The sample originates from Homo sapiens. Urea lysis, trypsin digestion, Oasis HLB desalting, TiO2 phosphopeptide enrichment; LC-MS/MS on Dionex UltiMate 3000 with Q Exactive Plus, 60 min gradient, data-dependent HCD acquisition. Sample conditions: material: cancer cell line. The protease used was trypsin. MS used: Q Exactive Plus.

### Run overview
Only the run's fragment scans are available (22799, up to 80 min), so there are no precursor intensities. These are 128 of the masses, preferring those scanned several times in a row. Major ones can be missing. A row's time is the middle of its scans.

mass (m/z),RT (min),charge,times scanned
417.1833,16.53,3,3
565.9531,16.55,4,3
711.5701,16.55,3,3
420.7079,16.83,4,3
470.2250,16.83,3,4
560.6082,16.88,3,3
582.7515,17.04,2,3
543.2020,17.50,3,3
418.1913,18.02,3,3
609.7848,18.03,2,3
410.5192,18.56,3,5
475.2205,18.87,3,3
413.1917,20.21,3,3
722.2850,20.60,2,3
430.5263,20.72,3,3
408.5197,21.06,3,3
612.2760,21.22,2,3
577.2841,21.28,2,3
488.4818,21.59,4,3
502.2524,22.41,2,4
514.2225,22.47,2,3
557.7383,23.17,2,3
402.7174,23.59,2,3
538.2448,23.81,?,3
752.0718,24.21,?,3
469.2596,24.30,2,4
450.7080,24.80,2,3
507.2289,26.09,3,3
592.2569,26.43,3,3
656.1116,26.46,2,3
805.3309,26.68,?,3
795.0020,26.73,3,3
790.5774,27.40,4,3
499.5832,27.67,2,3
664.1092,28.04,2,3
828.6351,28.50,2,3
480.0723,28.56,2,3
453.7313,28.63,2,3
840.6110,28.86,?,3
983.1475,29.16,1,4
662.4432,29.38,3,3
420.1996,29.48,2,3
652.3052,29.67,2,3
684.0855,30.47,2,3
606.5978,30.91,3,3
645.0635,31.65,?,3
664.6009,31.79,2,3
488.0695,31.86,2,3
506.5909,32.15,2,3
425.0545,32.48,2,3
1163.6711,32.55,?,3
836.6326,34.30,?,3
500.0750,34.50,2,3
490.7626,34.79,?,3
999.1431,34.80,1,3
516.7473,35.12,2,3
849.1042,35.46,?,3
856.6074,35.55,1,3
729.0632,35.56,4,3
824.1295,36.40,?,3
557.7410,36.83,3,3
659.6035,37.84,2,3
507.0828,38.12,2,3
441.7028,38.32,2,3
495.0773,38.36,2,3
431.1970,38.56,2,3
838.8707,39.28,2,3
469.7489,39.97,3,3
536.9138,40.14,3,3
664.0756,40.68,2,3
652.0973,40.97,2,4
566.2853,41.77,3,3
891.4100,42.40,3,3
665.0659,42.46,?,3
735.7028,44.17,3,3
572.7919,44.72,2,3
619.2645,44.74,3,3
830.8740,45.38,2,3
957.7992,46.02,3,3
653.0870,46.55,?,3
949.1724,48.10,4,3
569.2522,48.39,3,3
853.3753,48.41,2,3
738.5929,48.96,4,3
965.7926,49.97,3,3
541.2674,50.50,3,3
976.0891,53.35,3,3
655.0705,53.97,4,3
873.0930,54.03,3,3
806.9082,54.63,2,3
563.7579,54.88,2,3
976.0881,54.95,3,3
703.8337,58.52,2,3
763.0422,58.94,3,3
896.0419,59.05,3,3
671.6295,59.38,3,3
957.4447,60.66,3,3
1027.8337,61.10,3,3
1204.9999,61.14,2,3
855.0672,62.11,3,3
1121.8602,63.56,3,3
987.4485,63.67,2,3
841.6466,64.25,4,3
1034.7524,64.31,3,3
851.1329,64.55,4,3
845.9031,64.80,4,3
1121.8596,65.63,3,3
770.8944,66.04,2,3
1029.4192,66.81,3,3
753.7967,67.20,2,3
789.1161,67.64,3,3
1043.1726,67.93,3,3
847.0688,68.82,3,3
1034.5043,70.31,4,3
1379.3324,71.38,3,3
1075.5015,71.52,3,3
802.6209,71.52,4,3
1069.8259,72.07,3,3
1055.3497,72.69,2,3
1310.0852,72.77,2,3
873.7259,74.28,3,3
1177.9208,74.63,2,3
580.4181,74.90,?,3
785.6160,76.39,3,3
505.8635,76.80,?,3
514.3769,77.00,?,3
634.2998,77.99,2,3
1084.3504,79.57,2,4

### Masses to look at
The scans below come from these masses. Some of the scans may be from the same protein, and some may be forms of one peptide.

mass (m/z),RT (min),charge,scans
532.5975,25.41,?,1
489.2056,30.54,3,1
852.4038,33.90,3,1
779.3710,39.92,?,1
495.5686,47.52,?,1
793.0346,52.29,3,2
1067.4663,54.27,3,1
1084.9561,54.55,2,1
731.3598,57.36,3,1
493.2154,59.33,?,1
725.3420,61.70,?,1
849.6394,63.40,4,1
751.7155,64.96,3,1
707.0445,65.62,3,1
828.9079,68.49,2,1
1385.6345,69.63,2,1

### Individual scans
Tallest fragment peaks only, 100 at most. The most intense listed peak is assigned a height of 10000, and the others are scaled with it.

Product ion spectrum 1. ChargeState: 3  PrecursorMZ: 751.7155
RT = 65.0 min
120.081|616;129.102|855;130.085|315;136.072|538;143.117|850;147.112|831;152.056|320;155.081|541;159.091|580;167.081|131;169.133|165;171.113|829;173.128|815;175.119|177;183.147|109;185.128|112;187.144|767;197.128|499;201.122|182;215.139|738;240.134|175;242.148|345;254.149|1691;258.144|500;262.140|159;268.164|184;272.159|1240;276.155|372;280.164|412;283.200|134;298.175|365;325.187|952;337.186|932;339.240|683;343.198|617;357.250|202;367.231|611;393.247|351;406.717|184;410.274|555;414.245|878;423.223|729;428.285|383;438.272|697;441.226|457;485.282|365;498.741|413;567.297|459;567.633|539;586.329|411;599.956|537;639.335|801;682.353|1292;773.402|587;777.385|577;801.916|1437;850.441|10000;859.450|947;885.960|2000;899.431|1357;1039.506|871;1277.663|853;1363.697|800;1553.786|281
Fragment matches:
y1: 147.112
y2: 276.155
y3: 423.223
y9: 1039.506
y12: 1363.697
y12++: 682.353
y16++: 899.431
b2: 171.113
b3: 272.159
y1-H2O: 129.102
y1-NH3: 130.085
y2-H2O: 258.144
y14-H3PO4++: 773.402
y15-H3PO4++: 801.916
y16-H3PO4++: 850.441
y17-H3PO4++: 885.960
b3-H2O: 254.149
b4-H2O: 367.231
b5-H2O: 438.272
a2: 143.117
int PG: 155.081
int LA: 185.128
int LT-CO: 187.144
int LT-H2O: 197.128
int LT: 215.139
int PGL: 268.164
F immonium: 120.081
Suggested sequence: GLTLAPGLS(ph)PARPLFGSDFEK (confident)

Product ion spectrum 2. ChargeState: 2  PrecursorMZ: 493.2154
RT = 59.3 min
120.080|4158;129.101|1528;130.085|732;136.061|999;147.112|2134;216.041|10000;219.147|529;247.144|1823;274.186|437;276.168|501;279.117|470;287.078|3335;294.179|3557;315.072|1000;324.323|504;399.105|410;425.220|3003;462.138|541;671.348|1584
Fragment matches:
y1: 147.112
y2: 294.179
y3: 425.220
y5: 671.348
b2: 315.072
b3: 462.138
y1-H2O: 129.101
y1-NH3: 130.085
y2-H2O: 276.168
a1: 216.041
a2: 287.078
int FV-CO: 219.147
int FV: 247.144
F immonium: 120.080
Suggested sequence: Y(ph)AFVMFK (confident)

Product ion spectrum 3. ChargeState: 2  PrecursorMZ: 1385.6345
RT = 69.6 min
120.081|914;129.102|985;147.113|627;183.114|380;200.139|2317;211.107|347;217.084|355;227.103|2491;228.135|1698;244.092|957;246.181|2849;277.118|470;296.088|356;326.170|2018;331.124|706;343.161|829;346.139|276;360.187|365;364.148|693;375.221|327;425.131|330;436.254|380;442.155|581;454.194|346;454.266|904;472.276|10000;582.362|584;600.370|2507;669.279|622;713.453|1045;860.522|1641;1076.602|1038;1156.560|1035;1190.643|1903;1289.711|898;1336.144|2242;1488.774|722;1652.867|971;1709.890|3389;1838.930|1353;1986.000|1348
Fragment matches:
y1: 147.113
y2: 246.181
y3: 375.221
y4: 472.276
y5: 600.370
y6: 713.453
y7: 860.522
y9: 1076.602
y10: 1190.643
y11: 1289.711
b2: 228.135
b3: 343.161
y1-H2O: 129.102
y4-H2O: 454.266
y5-H2O: 582.362
y14-H3PO4: 1652.867
y15-H3PO4: 1709.890
y16-H3PO4: 1838.930
y17-H3PO4: 1986.000
b2-NH3: 211.107
b4-NH3: 454.194
b6-H2O: 669.279
a2: 200.139
int PE: 227.103
int DQ: 244.092
int EF: 277.118
int PEV: 326.170
int DQS: 331.124
int SEF-H2O: 346.139
int SEF: 364.148
F immonium: 120.081
Suggested sequence: NIDQSEFEGFS(ph)FVNSEFLKPEVK (confident)

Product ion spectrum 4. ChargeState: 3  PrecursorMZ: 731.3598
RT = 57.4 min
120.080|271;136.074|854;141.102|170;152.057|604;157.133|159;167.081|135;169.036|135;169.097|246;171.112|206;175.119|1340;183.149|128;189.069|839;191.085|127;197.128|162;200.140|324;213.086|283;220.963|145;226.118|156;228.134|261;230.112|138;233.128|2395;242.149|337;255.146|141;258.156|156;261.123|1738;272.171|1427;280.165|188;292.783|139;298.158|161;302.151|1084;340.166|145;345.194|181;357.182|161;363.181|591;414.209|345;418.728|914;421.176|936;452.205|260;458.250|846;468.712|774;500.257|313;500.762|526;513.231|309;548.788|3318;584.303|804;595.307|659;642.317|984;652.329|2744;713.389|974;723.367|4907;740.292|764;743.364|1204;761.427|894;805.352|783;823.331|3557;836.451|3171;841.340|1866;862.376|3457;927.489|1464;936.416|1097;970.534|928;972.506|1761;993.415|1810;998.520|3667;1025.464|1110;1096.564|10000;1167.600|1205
Fragment matches:
y1: 175.119
y2: 272.171
y3: 458.250
y4: 595.307
y4++: 298.158
y5: 652.329
y6: 723.367
y7: 836.451
y7++: 418.728
y8++: 500.257
y9: 1096.564
y9++: 548.788
y10: 1167.600
y10++: 584.303
b2: 258.156
b6: 740.292
b7: 841.340
b7++: 421.176
b9: 1025.464
b9++: 513.231
y2-NH3: 255.146
b4-H3PO4: 414.209
b6-H3PO4: 642.317
b7-H3PO4: 743.364
b7-H2O: 823.331
b8-H2O: 936.416
b8-H2O++: 468.712
b9-H3PO4: 927.489
b10-H3PO4: 998.520
int AP-CO: 141.102
int AP: 169.097
int PY-CO: 233.128
int LAG: 242.149
int PY: 261.123
int AGHW: 452.205
Y immonium: 136.074
Suggested sequence: RTSS(ph)LDTLAAPYLAGHWPR (likely); alternatively RTS(ph)SLDTLAAPYLAGHWPR (unlikely)
The doubt is over which residue is modified.

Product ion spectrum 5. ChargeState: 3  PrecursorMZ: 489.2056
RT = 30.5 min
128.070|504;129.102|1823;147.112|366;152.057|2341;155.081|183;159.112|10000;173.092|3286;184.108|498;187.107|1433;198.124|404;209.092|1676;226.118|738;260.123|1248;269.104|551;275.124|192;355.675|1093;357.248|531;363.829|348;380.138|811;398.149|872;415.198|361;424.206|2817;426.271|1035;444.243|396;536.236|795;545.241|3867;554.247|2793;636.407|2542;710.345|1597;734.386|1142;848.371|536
Fragment matches: no assignments
Suggested sequence: unidentified

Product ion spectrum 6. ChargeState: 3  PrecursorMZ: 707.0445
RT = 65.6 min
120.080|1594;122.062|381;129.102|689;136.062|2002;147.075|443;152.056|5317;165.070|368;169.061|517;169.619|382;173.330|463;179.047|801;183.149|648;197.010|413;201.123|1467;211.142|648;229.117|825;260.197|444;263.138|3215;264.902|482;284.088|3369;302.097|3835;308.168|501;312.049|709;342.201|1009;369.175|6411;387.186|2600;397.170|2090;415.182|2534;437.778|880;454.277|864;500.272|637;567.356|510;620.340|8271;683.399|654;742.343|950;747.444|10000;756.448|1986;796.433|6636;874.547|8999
Fragment matches:
y2: 260.197
y4: 454.277
y5: 567.356
y8: 874.547
y8++: 437.778
y15++: 796.433
b3: 302.097
b4: 415.182
y1-H2O: 129.102
y15-H3PO4++: 747.444
b2-H2O: 169.061
b3-H2O: 284.088
b4-H2O: 397.170
a4: 387.186
int IP-CO: 183.149
int DI-CO: 201.123
int IP: 211.142
int DI: 229.117
int IGH: 308.168
int DII: 342.201
Suggested sequence: EGDIIPPLTGAT(ph)PPLIGHLK (likely); alternatively EGDIIPPLT(ph)GATPPLIGHLK (unlikely)
The doubt is over which residue is modified.

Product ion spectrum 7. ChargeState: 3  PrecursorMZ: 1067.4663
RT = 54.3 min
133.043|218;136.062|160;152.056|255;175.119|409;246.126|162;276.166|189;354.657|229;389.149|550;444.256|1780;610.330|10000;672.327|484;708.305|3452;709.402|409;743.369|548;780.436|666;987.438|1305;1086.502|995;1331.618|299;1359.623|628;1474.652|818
Fragment matches:
y1: 175.119
y2: 276.166
y4: 444.256
y6: 708.305
y6++: 354.657
b6: 672.327
b7: 743.369
b9: 987.438
b10: 1086.502
b12: 1359.623
b13: 1474.652
y6-H3PO4: 610.330
y7-H3PO4: 709.402
y8-H3PO4: 780.436
a12: 1331.618
int C(cam)ID: 389.149
C(cam) immonium: 133.043
Suggested sequence: GREETVAEDVC(cam)IDLTC(cam)DSGSQAVPS(ph)PATR (probable)

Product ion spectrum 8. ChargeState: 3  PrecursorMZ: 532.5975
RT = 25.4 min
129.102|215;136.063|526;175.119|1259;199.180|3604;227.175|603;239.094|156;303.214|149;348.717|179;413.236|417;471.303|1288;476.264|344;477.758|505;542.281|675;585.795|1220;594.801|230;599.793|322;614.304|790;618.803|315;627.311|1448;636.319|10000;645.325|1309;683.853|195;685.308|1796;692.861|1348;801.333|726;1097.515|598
Fragment matches:
y1: 175.119
y2: 303.214
y4: 471.303
y11++: 685.308
b2: 227.175
y6-H3PO4++: 348.717
y7-H3PO4++: 413.236
y8-H3PO4++: 477.758
y9-H3PO4++: 542.281
y10-H3PO4++: 585.795
y11-H3PO4++: 636.319
y12-H3PO4++: 692.861
a2: 199.180
Suggested sequence: LITSEEERS(ph)PAKR (confident)

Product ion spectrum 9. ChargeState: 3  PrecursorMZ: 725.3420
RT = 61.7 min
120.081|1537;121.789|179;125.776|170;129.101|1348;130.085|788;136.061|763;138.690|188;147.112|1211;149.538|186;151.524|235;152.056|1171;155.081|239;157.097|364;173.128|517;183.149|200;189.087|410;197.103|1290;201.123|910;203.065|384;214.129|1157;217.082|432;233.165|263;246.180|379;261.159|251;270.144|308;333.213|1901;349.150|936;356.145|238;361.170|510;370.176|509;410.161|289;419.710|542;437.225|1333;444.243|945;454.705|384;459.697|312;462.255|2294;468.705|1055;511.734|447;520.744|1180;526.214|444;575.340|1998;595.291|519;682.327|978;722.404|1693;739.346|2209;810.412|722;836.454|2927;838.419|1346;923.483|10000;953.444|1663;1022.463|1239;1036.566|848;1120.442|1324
Fragment matches:
y1: 147.112
y2: 246.180
y3: 333.213
y4: 462.255
y5: 575.340
y6: 722.404
y7: 836.454
y8: 923.483
y9: 1036.566
b2: 214.129
b10++: 468.705
b11++: 526.214
y1-H2O: 129.101
y1-NH3: 130.085
y4-H2O: 444.243
b2-NH3: 197.103
b5-H3PO4: 437.225
b7-H3PO4: 595.291
b8-H3PO4: 682.327
b9-H3PO4: 739.346
b9-H3PO4++: 370.176
b9-H2O++: 410.161
b10-H3PO4: 838.419
b10-H3PO4++: 419.710
b10-H2O++: 459.697
b11-H3PO4: 953.444
b12-H2O: 1120.442
b12-H3PO4++: 520.744
int PG: 155.081
int GV: 157.097
int SL-CO: 173.128
int TS: 189.087
int SL: 201.123
int DS: 203.065
int ES: 217.082
int FI-CO: 233.165
int FI: 261.159
int SNF: 349.150
F immonium: 120.081
Suggested sequence: GRPGS(ph)GTSGVDSLSNFIESVK (likely); alternatively GRPGSGTS(ph)GVDSLSNFIESVK (unlikely); alternatively GRPGSGT(ph)SGVDSLSNFIESVK (unlikely)
The doubt is over which residue is modified.

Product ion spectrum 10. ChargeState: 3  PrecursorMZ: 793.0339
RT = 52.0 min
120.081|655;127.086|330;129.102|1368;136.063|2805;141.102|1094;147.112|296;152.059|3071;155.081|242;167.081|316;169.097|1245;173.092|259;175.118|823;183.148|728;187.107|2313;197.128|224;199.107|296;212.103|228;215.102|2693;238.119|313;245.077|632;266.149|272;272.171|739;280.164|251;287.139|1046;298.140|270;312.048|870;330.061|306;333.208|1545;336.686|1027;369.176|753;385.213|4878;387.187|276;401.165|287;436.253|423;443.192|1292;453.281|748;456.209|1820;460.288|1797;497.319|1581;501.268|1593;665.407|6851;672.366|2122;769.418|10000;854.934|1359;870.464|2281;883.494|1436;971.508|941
Fragment matches:
y1: 175.118
y4: 460.288
y6: 672.366
y6++: 336.686
y7: 769.418
y7++: 385.213
y8: 870.464
y9: 971.508
b2: 215.102
b4: 387.187
y16-H3PO4++: 854.934
b4-H2O: 369.176
b5-H2O: 456.209
a2: 187.107
int AT-H2O: 155.081
int AT: 173.092
int PT: 199.107
Suggested sequence: DVATSPIS(ph)PTENNTTPPDALTR (possible); alternatively DVATS(ph)PISPTENNTTPPDALTR (unlikely)
The doubt is over which residue is modified.

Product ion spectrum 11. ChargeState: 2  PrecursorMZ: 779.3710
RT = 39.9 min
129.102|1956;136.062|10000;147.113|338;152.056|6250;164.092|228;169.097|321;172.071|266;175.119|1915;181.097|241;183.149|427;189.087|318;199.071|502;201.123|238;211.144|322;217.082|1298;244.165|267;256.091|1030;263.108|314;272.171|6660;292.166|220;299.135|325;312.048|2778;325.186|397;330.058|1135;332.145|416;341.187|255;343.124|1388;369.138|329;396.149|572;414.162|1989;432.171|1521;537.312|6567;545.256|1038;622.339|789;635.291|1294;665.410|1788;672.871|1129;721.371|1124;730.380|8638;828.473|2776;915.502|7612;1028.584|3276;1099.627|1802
Fragment matches:
y1: 175.119
y2: 272.171
y5: 635.291
b2: 217.082
b5: 432.171
b6: 545.256
y5-H3PO4: 537.312
y6-H3PO4: 665.410
y7-H3PO4: 828.473
y8-H3PO4: 915.502
y9-H3PO4: 1028.584
y10-H3PO4: 1099.627
y12-H3PO4++: 622.339
y13-H3PO4++: 672.871
b2-H2O: 199.071
b3-H2O: 256.091
b4-H2O: 343.124
b5-H2O: 414.162
a2: 189.087
precursor-H3PO4++: 730.380
int LS: 201.123
int YK: 292.166
Suggested sequence: DTGSALSYKPVS(ph)PR (confident)

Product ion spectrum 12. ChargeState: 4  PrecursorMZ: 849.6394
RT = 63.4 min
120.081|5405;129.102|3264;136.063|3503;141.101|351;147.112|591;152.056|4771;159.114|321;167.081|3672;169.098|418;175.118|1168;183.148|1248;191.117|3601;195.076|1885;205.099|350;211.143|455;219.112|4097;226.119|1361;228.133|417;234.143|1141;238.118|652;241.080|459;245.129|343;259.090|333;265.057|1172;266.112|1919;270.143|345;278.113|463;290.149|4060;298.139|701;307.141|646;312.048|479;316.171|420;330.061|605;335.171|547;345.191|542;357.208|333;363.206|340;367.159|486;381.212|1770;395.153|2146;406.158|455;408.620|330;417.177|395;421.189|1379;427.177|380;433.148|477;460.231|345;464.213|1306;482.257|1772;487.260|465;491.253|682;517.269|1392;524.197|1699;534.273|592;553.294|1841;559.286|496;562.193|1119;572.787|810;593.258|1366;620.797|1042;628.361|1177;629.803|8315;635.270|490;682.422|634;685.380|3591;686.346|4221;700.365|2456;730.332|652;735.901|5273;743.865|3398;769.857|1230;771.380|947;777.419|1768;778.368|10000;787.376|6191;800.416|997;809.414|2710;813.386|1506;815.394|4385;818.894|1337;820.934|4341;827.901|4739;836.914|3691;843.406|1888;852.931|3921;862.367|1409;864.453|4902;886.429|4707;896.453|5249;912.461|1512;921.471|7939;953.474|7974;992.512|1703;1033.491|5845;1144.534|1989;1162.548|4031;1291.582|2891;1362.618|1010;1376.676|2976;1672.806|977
Fragment matches:
y1: 147.112
y2: 234.143
y3: 381.212
y4: 482.257
y5: 553.294
y6: 700.365
y7: 815.394
y8: 886.429
y9: 1033.491
y10: 1162.548
y11: 1291.582
y12: 1362.618
y13++: 730.332
y15++: 862.367
b9++: 491.253
b10++: 572.787
b11++: 629.803
b12++: 686.346
b13++: 743.865
b14++: 787.376
b15: 1672.806
b15++: 836.914
y1-H2O: 129.102
y3-H2O: 363.206
y10-H2O: 1144.534
y15-H3PO4++: 813.386
b11-H2O++: 620.797
b14-H2O++: 778.368
b15-H2O++: 827.901
int PA-CO: 141.101
int PA: 169.098
int PL-CO: 183.148
int FA-CO: 191.117
int PL: 211.143
int FA: 219.112
int NL: 228.133
int EE-H2O: 241.080
int EE: 259.090
int PS(ph): 265.057
int YN: 278.113
int PAE: 298.139
int EEF: 406.158
int PS(ph)PA: 433.148
int PS(ph)PAE: 562.193
F immonium: 120.081
Suggested sequence: KPLSTHSTEYNLDSVPS(ph)PAEEFADFATFSK (confident)

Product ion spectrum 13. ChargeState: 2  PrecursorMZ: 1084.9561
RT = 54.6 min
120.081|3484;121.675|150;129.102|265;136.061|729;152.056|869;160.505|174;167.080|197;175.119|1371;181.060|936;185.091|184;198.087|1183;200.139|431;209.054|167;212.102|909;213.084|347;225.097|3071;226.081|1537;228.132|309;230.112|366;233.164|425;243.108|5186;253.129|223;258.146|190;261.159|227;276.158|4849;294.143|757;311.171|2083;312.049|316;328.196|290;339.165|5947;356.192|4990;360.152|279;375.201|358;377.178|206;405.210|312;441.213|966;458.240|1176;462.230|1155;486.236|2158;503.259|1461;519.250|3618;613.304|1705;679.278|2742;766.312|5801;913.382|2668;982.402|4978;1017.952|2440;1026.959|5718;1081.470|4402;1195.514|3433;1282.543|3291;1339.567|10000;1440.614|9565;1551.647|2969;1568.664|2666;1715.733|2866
Fragment matches:
y1: 175.119
y3: 405.210
y4: 462.230
y5: 519.250
y6: 679.278
y7: 766.312
y8: 913.382
b2: 243.108
b3: 356.192
b4: 503.259
y9-H3PO4: 982.402
y10-H3PO4: 1081.470
y11-H3PO4: 1195.514
y12-H3PO4: 1282.543
y13-H3PO4: 1339.567
y14-H3PO4: 1440.614
y15-H3PO4: 1568.664
y16-H3PO4: 1715.733
b2-H2O: 225.097
b2-NH3: 226.081
b3-NH3: 339.165
b4-NH3: 486.236
b5-H2O: 613.304
a3: 328.196
int NL-CO: 200.139
int QT-H2O: 212.102
int NL: 228.132
int QT: 230.112
int LF-CO: 233.164
int LF: 261.159
int TGSN: 360.152
int NLF: 375.201
int FQT: 377.178
F immonium: 120.081
Suggested sequence: QNLFQTGSNVS(ph)FSC(cam)GGETR (confident)

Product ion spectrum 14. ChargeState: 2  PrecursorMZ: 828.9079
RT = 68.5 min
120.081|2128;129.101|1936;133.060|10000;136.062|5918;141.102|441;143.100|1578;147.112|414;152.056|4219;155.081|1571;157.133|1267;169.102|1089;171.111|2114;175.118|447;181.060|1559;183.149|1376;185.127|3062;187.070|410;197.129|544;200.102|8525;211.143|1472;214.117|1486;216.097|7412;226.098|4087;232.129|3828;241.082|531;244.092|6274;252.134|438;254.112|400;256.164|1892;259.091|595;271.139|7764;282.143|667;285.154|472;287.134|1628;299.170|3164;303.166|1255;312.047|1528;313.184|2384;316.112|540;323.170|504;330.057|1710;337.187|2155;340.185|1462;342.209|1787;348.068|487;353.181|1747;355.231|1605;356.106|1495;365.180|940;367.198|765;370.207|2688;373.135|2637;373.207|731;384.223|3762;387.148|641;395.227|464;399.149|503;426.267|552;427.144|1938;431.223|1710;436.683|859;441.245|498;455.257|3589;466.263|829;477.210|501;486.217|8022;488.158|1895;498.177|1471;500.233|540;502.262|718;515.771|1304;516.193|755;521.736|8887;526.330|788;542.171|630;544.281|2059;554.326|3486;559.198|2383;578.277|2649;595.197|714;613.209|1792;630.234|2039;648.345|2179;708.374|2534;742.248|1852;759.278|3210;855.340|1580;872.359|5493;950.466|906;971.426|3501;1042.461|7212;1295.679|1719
Fragment matches:
y1: 133.060
y2: 232.129
y3: 303.166
y4: 431.223
y5: 502.262
b2: 244.092
b3: 373.135
b4: 488.158
b5: 559.198
b6: 630.234
b7: 759.278
b8: 872.359
b9: 971.426
b10: 1042.461
y2-H2O: 214.117
y3-H2O: 285.154
b3-NH3: 356.106
b5-NH3: 542.171
b6-NH3: 613.209
b7-NH3: 742.248
b8-NH3: 855.340
a2: 216.097
int ALA: 256.164
int AQA: 271.139
int QAV: 299.170
int LAQ: 313.184
int EDA: 316.112
int VALA: 355.231
int AQAV: 370.207
int ALAQ: 384.223
int EDAA: 387.148
Suggested sequence: NEEDAAELVALAQAVN (confident)

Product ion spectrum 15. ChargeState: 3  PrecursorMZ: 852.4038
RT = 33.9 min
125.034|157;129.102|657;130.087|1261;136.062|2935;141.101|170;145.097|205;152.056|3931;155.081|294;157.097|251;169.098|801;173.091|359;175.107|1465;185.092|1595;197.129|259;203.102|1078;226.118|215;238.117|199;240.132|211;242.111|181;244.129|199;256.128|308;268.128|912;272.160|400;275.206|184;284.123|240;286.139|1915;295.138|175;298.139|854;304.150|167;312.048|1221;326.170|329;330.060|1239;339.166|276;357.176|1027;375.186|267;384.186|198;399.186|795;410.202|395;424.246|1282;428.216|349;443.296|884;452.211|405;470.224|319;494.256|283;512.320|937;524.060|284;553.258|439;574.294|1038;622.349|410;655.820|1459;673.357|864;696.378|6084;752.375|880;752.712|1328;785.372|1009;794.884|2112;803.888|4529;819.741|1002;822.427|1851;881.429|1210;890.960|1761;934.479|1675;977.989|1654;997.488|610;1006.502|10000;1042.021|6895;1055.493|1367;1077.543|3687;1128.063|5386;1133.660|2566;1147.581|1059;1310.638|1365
Fragment matches:
y2: 175.107
y3: 272.160
y7: 696.378
y21++: 1055.493
b2: 203.102
b3: 304.150
b4: 375.186
b14: 1310.638
b14++: 655.820
y2-H2O: 157.097
y9-H3PO4: 822.427
y12-H3PO4: 1147.581
y12-H3PO4++: 574.294
y18-H3PO4++: 890.960
y19-H3PO4++: 934.479
y20-H3PO4++: 977.989
y21-H3PO4++: 1006.502
y22-H3PO4++: 1042.021
y23-H3PO4++: 1077.543
y24-H3PO4++: 1128.063
b2-H2O: 185.092
b3-H2O: 286.139
b4-H2O: 357.176
b5-H2O: 428.216
b19-H3PO4++: 881.429
precursor-H3PO4+++: 819.741
int TA-CO: 145.097
int PG: 155.081
int TA: 173.091
int VP: 197.129
int TAA-H2O: 226.118
int TAA: 244.129
int PVE: 326.170
Suggested sequence: TTTAAGSSHSRPGVPVEGS(ph)PGRNPGV (probable)

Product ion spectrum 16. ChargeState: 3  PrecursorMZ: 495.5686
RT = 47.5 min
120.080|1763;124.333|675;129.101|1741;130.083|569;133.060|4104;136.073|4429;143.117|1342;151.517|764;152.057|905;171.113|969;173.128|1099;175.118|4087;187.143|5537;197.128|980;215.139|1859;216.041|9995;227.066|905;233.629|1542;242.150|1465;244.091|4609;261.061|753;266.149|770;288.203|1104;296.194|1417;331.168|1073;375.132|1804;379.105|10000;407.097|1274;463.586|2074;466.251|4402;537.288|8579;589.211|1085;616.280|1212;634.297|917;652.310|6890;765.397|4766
Fragment matches:
y1: 175.118
y4: 466.251
y4++: 233.629
y5: 537.288
y6: 652.310
y7: 765.397
b2: 407.097
a2: 379.105
int TI-CO: 187.143
int TI-H2O: 197.128
int TI: 215.139
Y immonium: 136.073
Y(ph) immonium: 216.041
Suggested sequence: YY(ph)VTIIDAPGHR (likely); alternatively Y(ph)YVTIIDAPGHR (unlikely)
The doubt is over which residue is modified.

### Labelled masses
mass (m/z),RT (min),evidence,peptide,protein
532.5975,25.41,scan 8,LITSEEERS(ph)PAKR,TP53BP1
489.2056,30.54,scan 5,unknown,-
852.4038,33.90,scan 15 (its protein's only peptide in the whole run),TTTAAGSSHSRPGVPVEGS(ph)PGRNPGV,CNNM3 (rests on one peptide)
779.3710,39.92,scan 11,DTGSALSYKPVS(ph)PR,HIVEP3
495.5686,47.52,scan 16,YY(ph)VTIIDAPGHR (site uncertain),EEF1A1 (or a close relative)
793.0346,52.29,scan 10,DVATSPIS(ph)PTENNTTPPDALTR (site uncertain),PAK1
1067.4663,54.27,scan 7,GREETVAEDVC(cam)IDLTC(cam)DSGSQAVPS(ph)PATR,TP53BP1
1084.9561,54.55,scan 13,QNLFQTGSNVS(ph)FSC(cam)GGETR,OSBPL3
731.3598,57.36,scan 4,RTSS(ph)LDTLAAPYLAGHWPR (site uncertain),FAM117B
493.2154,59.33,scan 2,Y(ph)AFVMFK,RBM12B
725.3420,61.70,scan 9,GRPGS(ph)GTSGVDSLSNFIESVK (site uncertain),RBM12B
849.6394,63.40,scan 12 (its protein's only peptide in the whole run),KPLSTHSTEYNLDSVPS(ph)PAEEFADFATFSK,AFTPH (rests on one peptide)
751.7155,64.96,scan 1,GLTLAPGLS(ph)PARPLFGSDFEK,IRF2BP1
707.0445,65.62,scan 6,EGDIIPPLTGAT(ph)PPLIGHLK (site uncertain),TP53BP1
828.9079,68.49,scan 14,NEEDAAELVALAQAVN,UBA1
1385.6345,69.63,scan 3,NIDQSEFEGFS(ph)FVNSEFLKPEVK,PRKCB

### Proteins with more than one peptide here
- Scans 2 and 9: 2 peptides of RNA-binding protein 12B (RBM12B, Q8IXT5). These scans cover residues 94-114 and 326-332 of its 1001 residues.
- Scans 6, 7 and 8: 3 peptides of TP53-binding protein 1 (TP53BP1, Q12888). These scans cover residues 606-634, 911-930 and 1670-1682 of its 1972 residues.